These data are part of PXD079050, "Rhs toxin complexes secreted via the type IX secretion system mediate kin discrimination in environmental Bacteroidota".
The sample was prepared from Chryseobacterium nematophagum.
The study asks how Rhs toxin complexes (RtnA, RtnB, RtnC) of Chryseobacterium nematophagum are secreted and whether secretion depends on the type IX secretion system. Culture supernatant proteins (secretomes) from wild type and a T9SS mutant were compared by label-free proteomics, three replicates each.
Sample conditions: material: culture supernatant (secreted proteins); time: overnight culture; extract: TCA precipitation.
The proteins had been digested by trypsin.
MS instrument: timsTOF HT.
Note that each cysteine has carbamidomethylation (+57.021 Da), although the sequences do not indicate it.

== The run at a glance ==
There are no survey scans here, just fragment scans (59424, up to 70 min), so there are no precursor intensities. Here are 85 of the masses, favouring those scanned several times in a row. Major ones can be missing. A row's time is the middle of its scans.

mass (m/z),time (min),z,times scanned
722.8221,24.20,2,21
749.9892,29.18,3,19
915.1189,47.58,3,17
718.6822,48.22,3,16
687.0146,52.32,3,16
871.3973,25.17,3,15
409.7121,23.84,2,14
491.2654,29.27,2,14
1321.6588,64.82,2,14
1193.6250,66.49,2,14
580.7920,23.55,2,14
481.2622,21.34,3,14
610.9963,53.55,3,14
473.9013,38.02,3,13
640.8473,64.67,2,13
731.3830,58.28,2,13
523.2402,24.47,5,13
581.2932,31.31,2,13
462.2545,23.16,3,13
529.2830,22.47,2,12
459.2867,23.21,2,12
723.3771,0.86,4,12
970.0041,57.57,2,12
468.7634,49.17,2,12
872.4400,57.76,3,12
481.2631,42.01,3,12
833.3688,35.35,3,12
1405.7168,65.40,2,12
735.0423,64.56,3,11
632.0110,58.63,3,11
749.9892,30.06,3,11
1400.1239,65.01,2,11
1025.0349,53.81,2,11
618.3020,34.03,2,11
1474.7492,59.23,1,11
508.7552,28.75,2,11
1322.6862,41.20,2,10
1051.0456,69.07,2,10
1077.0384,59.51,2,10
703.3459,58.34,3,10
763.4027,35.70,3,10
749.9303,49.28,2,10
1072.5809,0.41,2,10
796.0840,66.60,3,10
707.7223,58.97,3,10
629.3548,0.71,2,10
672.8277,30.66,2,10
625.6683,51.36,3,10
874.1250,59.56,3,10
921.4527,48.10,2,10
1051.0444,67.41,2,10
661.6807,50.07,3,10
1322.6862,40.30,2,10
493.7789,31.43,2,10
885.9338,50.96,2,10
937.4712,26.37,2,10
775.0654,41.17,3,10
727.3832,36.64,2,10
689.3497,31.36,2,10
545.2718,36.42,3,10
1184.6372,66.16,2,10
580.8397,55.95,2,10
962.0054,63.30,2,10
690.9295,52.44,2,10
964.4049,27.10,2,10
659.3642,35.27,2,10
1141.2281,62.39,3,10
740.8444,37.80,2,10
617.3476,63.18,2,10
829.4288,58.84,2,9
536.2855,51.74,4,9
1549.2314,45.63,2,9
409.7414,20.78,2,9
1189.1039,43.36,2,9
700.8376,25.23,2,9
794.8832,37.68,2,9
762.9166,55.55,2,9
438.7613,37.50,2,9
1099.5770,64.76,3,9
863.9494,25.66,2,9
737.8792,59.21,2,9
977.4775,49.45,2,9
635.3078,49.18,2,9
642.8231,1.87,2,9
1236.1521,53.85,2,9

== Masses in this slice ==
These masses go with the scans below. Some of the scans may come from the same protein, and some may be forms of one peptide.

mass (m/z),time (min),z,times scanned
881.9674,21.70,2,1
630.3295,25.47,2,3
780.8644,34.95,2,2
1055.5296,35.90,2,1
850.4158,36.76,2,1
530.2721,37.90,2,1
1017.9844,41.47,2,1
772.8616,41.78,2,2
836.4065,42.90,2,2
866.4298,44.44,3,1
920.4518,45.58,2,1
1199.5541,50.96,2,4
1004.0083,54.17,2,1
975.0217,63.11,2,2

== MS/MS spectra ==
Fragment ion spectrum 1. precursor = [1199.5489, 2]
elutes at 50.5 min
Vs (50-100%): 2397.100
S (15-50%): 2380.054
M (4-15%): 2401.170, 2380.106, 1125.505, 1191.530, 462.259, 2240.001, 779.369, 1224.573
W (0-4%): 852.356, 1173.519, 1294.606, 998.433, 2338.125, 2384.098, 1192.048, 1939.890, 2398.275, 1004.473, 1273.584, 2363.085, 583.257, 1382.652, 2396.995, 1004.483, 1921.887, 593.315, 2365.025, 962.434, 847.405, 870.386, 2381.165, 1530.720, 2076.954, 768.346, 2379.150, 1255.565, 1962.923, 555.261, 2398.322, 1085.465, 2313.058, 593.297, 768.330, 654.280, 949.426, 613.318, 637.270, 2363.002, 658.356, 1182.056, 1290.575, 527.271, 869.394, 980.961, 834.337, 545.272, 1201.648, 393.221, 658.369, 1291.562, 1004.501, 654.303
Possible identities:
1. SAYNFANTFSAVYDDGNVSDIK (high)
Ions assigned: y4 at 462.259 | y8 at 847.405 | y9 at 962.434 | y10 at 1125.505 | y11 at 1224.573 | y13 at 1382.652 | y18 at 1962.923 | y19 at 2076.954 | y20 at 2240.001 | b5 at 583.257 | b6 at 654.280 | b7 at 768.330 | b8 at 869.394 | b12 at 1273.584 | b6-NH3 at 637.270 | b8-NH3 at 852.356 | b9-H2O at 998.433 | b10-H2O at 1085.465 | b12-H2O at 1255.565

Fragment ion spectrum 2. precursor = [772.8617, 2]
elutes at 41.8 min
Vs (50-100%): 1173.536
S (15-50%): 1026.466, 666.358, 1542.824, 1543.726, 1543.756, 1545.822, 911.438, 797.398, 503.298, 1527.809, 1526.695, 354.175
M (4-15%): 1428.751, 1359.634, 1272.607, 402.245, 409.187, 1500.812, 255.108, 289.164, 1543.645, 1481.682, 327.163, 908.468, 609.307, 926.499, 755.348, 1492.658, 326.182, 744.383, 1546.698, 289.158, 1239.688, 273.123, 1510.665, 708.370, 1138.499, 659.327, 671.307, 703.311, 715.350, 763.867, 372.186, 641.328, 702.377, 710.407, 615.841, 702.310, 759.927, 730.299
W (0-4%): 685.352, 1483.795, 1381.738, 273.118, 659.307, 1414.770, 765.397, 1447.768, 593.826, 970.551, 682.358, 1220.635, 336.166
Possible identities:
1. ANSVFDNMYTLNR (high)
Ions assigned: y2 at 289.164 | y3 at 402.245 | y4 at 503.298 | y5 at 666.358 | y6 at 797.398 | y7 at 911.438 | y8 at 1026.466 | y9 at 1173.536 | y10 at 1272.607 | y11 at 1359.634 | b3 at 273.118 | b4 at 372.186 | y11-H2O²⁺ at 671.307 | b3-H2O at 255.108 | b4-H2O at 354.175 | precursor-H2O²⁺ at 763.867

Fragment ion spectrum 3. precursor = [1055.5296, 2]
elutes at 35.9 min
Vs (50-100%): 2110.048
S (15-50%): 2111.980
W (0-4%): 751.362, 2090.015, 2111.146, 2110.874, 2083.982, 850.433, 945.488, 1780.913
Possible identities:
1. SQNPVKYNITDVPASSDFK (low)
Ions assigned: y7 at 751.362 | y8 at 850.433 | y16 at 1780.913 | precursor at 2110.048

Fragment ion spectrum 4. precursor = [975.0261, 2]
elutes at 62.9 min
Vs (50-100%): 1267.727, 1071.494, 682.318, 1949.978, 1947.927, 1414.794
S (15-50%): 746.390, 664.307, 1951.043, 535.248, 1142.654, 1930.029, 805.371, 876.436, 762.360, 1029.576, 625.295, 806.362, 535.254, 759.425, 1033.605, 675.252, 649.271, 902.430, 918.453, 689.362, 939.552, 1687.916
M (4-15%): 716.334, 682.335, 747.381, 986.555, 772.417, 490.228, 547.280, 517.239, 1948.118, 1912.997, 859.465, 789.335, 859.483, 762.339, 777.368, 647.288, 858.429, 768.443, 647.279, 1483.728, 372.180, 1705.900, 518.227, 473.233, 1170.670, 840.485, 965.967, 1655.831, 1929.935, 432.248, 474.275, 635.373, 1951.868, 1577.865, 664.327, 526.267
Possible identities:
1. GSVQYFPLANLVLDGEVK (high)
Ions assigned: y4 at 432.248 | y5 at 547.280 | y7 at 759.425 | y9 at 986.555 | y11 at 1170.670 | y12 at 1267.727 | y13 at 1414.794 | y14 at 1577.865 | y15 at 1705.900 | b5 at 535.254 | b6 at 682.318 | y15-H2O at 1687.916 | b5-H2O at 517.239 | b5-NH3 at 518.227 | b6-H2O at 664.307 | b7-NH3 at 762.339
Likely also present: SNVYDNILGLIGNTPMVK (2+), giving y4 at 474.275 | y6 at 689.362 | y7 at 746.390 | y10 at 1029.576

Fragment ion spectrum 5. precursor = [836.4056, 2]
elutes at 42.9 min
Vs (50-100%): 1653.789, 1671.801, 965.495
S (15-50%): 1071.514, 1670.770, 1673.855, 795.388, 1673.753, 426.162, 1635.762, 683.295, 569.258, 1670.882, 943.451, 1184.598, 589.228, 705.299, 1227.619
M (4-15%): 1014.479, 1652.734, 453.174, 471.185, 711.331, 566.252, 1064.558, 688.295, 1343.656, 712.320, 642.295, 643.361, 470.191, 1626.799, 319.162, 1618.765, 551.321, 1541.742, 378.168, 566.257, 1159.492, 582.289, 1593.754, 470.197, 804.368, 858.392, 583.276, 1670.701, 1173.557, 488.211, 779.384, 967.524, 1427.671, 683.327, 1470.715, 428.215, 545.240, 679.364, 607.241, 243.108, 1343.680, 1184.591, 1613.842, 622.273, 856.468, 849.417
Possible identities:
1. QNSGTLGAFLNSYGDK (high)
Ions assigned: y3 at 319.162 | y5 at 569.258 | y6 at 683.295 | y8 at 943.451 | y10 at 1071.514 | y11 at 1184.598 | b2 at 243.108 | b5 at 488.211 | b5-H2O at 470.197 | b5-NH3 at 471.185 | b12-NH3 at 1173.557 | precursor at 1671.801

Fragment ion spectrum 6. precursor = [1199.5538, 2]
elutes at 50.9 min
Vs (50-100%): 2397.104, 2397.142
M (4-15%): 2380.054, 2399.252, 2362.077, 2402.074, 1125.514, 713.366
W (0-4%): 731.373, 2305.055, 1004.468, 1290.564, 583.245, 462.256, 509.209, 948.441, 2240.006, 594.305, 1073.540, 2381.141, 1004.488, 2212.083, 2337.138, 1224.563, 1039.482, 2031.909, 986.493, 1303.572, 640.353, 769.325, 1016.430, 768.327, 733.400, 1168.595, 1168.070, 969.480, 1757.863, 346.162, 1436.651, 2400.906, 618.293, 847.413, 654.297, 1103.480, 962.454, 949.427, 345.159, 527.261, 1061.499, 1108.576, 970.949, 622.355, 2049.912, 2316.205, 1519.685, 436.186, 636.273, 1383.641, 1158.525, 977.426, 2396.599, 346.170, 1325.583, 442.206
The same precursor as scan 1 and at about the same time. Recurring here: scan 1's b5, b7, y4, y8, y9, y10, y11 and y20.
Possible identities:
1. SAYNFANTFSAVYDDGNVSDIK (fairly high)
Ions assigned: y4 at 462.256 | y8 at 847.413 | y9 at 962.454 | y10 at 1125.514 | y11 at 1224.563 | y20 at 2240.006 | b4 at 436.186 | b5 at 583.245 | b6 at 654.297 | b7 at 768.327 | b9 at 1016.430 | b10 at 1103.480 | b13 at 1436.651 | b6-H2O at 636.273

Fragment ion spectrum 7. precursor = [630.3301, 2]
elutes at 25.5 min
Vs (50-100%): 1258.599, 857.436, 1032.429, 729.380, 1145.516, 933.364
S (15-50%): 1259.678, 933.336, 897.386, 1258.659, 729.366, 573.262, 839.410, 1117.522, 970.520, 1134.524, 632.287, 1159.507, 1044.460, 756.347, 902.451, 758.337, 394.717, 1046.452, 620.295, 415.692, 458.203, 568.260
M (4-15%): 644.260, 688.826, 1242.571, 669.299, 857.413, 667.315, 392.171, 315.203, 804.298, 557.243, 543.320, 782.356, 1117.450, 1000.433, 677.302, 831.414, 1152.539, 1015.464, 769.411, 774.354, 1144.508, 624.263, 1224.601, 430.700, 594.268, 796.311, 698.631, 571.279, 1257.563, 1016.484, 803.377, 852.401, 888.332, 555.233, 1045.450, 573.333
Possible identities:
1. TSTIQGEDIAPK (high)
Ions assigned: y3 at 315.203 | y5 at 543.320 | y7 at 729.380 | y8 at 857.436 | y9 at 970.520 | b10 at 1016.484 | b6-NH3 at 571.279

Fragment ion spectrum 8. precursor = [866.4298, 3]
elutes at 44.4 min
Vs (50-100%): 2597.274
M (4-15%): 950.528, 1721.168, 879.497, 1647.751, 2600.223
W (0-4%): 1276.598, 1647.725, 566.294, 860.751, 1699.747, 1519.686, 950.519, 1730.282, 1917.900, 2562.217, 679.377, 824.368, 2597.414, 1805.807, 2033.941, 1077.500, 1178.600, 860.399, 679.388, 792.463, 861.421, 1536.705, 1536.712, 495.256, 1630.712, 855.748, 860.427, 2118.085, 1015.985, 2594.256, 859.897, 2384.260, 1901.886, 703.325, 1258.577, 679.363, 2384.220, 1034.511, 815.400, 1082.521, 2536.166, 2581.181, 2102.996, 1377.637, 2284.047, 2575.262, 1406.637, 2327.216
Possible identities:
1. SSFLKDHFDAQENQASILANFSK (high)
Ions assigned: y4 at 495.256 | y5 at 566.294 | y6 at 679.377 | y7 at 792.463 | y8 at 879.497 | y9 at 950.528 | b7 at 815.400 | b9 at 1077.500 | b11 at 1276.598 | b12²⁺ at 703.325 | b13 at 1519.686 | b14 at 1647.751 | b14²⁺ at 824.368 | b15²⁺ at 859.897 | b16 at 1805.807 | b19 at 2102.996 | b11-H2O at 1258.577 | b14-NH3 at 1630.712 | b17-NH3 at 1901.886 | precursor-H2O³⁺ at 860.427 | precursor-NH3³⁺ at 860.751 | precursor at 2597.274 | b15²⁺ M+1 at 860.399

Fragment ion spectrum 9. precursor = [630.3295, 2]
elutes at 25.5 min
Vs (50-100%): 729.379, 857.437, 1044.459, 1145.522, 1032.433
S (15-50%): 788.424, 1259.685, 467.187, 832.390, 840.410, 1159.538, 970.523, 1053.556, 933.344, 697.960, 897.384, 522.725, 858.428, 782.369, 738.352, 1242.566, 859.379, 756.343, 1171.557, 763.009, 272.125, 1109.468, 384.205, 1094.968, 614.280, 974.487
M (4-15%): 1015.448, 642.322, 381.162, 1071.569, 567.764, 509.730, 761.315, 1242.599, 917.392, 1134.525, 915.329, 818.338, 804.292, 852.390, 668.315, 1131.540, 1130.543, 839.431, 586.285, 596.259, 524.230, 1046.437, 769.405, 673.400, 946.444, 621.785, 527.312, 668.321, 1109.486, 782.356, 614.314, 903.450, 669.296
Same precursor as scan 7 and at about the same time. Recurring here: scan 7's y7, y8 and y9.
Possible identities:
1. TSTIQGEDIAPK (fairly high)
Ions assigned: y7 at 729.379 | y8 at 857.437 | y9 at 970.523 | y10 at 1071.569 | y8-H2O at 839.431 | y8-NH3 at 840.410 | y10-H2O at 1053.556 | b3-H2O at 272.125

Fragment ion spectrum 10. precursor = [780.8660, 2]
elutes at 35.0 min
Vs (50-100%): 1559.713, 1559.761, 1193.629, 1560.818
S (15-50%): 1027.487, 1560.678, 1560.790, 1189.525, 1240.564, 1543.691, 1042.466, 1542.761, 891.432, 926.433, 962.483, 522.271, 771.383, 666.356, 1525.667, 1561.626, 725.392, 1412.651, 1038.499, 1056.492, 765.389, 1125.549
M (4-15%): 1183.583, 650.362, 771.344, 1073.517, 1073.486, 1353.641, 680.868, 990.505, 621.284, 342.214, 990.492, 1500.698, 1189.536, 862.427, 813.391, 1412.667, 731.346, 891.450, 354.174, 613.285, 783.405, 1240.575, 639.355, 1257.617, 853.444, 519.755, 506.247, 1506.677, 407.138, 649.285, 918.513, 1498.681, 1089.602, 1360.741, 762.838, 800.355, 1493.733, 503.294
Relative to scan 2, the neutral mass is about 16.01 Da heavier. The peaks in common include that scan's y4 and y5. Shifted by that mass: scan 2's y6 to 813.391, y8 to 1042.466, y9 to 1189.525.
Possible identities:
1. ANSVFDNM[+15.9949]YTLNR (fairly high)
Ions assigned: y4 at 503.294 | y5 at 666.356 | y6 at 813.391 | y8 at 1042.466 | y9 at 1189.525 | b4-H2O at 354.174
Likely also present: NAPHTEQLVISDSWDKPYSR (3+), giving y5 at 650.362 | y6 at 765.389 | b8 at 891.432 | b9 at 990.505 | y8 at 1038.499 | y10 at 1240.564 | y11 at 1353.641

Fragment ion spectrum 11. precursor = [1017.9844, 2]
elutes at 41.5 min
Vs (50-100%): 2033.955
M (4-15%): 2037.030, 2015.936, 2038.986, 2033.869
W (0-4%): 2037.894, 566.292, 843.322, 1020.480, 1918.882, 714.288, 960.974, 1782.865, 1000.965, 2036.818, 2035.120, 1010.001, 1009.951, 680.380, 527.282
Possible identities:
1. DHFDAQENQASILANFSK (low)
Ions assigned: y5 at 566.292 | y16 at 1782.865 | b6 at 714.288 | b7 at 843.322

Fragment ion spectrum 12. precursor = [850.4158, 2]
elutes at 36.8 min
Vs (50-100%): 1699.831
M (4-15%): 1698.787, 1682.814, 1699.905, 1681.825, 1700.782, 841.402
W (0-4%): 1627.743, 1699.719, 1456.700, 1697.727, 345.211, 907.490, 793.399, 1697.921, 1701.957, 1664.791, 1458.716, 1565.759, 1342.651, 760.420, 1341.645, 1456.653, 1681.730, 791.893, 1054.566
Possible identities:
1. DKNSSNFFNTSLTPK (fairly high)
Ions assigned: y3 at 345.211 | y7 at 760.420 | y8 at 907.490 | y9 at 1054.566 | y12 at 1342.651 | y13 at 1456.700 | b13 at 1456.653 | precursor-H2O²⁺ at 841.402 | precursor at 1699.831

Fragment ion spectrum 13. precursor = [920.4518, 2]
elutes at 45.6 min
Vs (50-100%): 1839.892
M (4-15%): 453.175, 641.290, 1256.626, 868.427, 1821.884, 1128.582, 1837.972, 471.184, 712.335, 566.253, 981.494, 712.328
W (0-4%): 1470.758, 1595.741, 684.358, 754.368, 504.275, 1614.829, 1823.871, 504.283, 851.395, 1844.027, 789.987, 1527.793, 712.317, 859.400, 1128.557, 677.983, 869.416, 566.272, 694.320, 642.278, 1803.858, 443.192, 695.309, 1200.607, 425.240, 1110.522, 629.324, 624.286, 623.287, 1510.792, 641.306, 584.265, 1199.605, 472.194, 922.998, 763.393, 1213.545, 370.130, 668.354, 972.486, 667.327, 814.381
Possible identities:
1. [-17.0265]-QNSGTLGAFLNSYGDKGK (high)
Ions assigned: y5 at 504.275 | y7 at 754.368 | y8 at 868.427 | y9 at 981.494 | y10 at 1128.557 | y11 at 1199.605 | y12 at 1256.626 | y14 at 1470.758 | y15 at 1527.793 | y16 at 1614.829 | b4 at 370.130 | b5 at 471.184 | b6 at 584.265 | b7 at 641.290 | b8 at 712.328 | b9 at 859.400 | b10 at 972.486 | y8-NH3 at 851.395 | b5-H2O at 453.175 | b6-H2O at 566.253 | b7-H2O at 623.287 | b8-H2O at 694.320 | b8-NH3 at 695.309 | a5 at 443.192 | precursor at 1839.892 | y11 M+1 at 1200.607

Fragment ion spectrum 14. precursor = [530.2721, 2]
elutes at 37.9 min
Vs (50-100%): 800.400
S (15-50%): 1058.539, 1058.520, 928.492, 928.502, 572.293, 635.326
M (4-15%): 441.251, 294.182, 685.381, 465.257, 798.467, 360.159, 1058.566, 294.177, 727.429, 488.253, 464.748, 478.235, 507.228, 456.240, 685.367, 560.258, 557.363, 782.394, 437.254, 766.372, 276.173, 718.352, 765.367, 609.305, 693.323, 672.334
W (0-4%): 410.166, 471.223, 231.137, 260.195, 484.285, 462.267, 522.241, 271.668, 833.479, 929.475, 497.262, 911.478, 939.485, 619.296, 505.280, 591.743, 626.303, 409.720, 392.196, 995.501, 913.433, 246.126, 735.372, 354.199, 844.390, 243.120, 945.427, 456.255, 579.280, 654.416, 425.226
Possible identities:
1. MKDIMFFK (high)
Ions assigned: y2 at 294.182 | y3 at 441.251 | y4 at 572.293 | y5 at 685.381 | y6 at 800.400 | y7 at 928.492 | y7²⁺ at 464.748 | b4 at 488.253 | b5 at 619.296 | b6 at 766.372 | b7 at 913.433 | y2-H2O at 276.173 | y6-H2O at 782.394 | y6-NH3²⁺ at 392.196 | y7-NH3 at 911.478 | y7-NH3²⁺ at 456.240 | b2-NH3 at 243.120 | b4-NH3 at 471.223 | int(DIM) at 360.159 | int(DIMF) at 507.228

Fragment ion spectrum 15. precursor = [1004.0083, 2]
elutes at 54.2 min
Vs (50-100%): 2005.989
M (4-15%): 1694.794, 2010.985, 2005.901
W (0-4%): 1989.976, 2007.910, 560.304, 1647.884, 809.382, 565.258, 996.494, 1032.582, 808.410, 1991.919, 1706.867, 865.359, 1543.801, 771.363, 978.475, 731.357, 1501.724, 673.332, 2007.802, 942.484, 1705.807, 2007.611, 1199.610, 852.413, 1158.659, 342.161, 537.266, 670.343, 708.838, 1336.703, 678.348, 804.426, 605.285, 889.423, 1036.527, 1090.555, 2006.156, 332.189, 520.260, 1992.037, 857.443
Possible identities:
1. KGESYLMLGSSFDFLNAK (low)
Ions assigned: y3 at 332.189 | b5 at 565.258 | b6 at 678.348 | b7 at 809.382 | a5 at 537.266

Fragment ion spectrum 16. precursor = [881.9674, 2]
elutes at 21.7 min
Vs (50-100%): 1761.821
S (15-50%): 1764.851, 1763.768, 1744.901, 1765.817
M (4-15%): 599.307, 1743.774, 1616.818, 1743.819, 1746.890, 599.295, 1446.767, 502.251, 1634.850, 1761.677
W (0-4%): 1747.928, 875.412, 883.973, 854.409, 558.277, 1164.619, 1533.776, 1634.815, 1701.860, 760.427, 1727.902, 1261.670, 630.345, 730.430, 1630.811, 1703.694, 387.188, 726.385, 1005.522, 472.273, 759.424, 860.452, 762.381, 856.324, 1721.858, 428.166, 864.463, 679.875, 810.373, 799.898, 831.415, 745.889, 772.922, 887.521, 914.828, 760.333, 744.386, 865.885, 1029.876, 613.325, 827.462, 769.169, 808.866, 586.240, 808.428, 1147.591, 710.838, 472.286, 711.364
Possible identities:
1. KTSVETIKNYPPEEK (fairly high)
Ions assigned: y4 at 502.251 | y5 at 599.307 | y6 at 762.381 | y12 at 1446.767 | y13 at 1533.776 | y14 at 1634.815 | b7 at 759.424 | b8 at 887.521 | b10 at 1164.619 | b11 at 1261.670 | b12²⁺ at 679.875 | b13²⁺ at 744.386 | b14 at 1616.818 | y3-H2O at 387.188 | b10-NH3 at 1147.591 | b14-H2O²⁺ at 799.898

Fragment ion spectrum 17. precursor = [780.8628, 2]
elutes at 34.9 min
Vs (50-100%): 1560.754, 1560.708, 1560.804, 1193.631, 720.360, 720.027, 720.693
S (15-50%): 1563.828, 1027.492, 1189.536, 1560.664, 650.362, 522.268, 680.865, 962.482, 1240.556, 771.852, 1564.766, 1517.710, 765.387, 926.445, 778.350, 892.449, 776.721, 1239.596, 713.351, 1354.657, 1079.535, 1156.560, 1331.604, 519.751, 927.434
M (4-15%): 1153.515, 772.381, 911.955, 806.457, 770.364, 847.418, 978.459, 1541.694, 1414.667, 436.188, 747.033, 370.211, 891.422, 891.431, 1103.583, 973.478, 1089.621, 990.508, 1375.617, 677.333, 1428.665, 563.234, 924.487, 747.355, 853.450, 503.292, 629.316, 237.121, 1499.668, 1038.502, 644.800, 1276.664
Against scan 2, this peptide measures about 16.00 Da heavier. The peaks in common include that scan's y4. Moved by the same mass: that scan's y7 to 927.434, y9 to 1189.536, y11 to 1375.617.
Possible identities:
1. ANSVFDNM[+15.9949]YTLNR (fairly high)
Ions assigned: y4 at 503.292 | y7 at 927.434 | y9 at 1189.536 | y10²⁺ at 644.800 | y11 at 1375.617 | y8-CH4SO at 978.459 | precursor-H2O²⁺ at 771.852 | precursor at 1560.708
Likely also present: NAPHTEQLVISDSWDKPYSR (3+), giving y4 at 522.268 | y5 at 650.362 | y6 at 765.387 | b7 at 778.350 | b8 at 891.431 | y8 at 1038.502 | b10 at 1103.583 | y10 at 1240.556

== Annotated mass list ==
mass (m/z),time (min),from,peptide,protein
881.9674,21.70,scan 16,KTSVETIKNYPPEEK,TonB-dependent receptor (A0A3M7L8W3)
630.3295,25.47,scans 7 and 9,TSTIQGEDIAPK,TonB-dependent receptor (A0A3M7L8W3)
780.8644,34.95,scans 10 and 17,ANSVFDNM[+15.9949]YTLNR,TonB-dependent receptor (A0A3M7L8W3)
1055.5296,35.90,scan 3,SQNPVKYNITDVPASSDFK (uncertain),"TonB-dependent receptor (A0A3M7L8W3), if the peptide is right"
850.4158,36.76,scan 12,DKNSSNFFNTSLTPK,TonB-dependent receptor (A0A3M7L8W3)
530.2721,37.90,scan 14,MKDIMFFK,TonB-dependent receptor (A0A3M7L8W3)
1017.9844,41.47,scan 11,DHFDAQENQASILANFSK (uncertain),"TonB-dependent receptor (A0A3M7L8W3), if the peptide is right"
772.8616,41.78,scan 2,ANSVFDNMYTLNR,TonB-dependent receptor (A0A3M7L8W3)
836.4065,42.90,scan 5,QNSGTLGAFLNSYGDK,TonB-dependent receptor (A0A3M7L8W3)
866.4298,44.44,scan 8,SSFLKDHFDAQENQASILANFSK,TonB-dependent receptor (A0A3M7L8W3)
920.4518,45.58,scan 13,[-17.0265]-QNSGTLGAFLNSYGDKGK,TonB-dependent receptor (A0A3M7L8W3)
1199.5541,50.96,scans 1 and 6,SAYNFANTFSAVYDDGNVSDIK,TonB-dependent receptor (A0A3M7L8W3)
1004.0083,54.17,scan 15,KGESYLMLGSSFDFLNAK (uncertain),"TonB-dependent receptor (A0A3M7L8W3), if the peptide is right"
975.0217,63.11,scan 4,GSVQYFPLANLVLDGEVK,TonB-dependent receptor (A0A3M7L8W3)

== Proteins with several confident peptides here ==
- Scans 1, 2, 4, 5, 6, 7, 8, 9, 10, 12, 13, 14, 16 and 17: 10 peptides of TonB-dependent receptor (D1632_12670, A0A3M7L8W3). These scans cover residues 45-59, 79-90, 148-165, 221-243, 274-288 and 404-464 of its 593 residues. Scans 3, 11 and 15 may belong here too.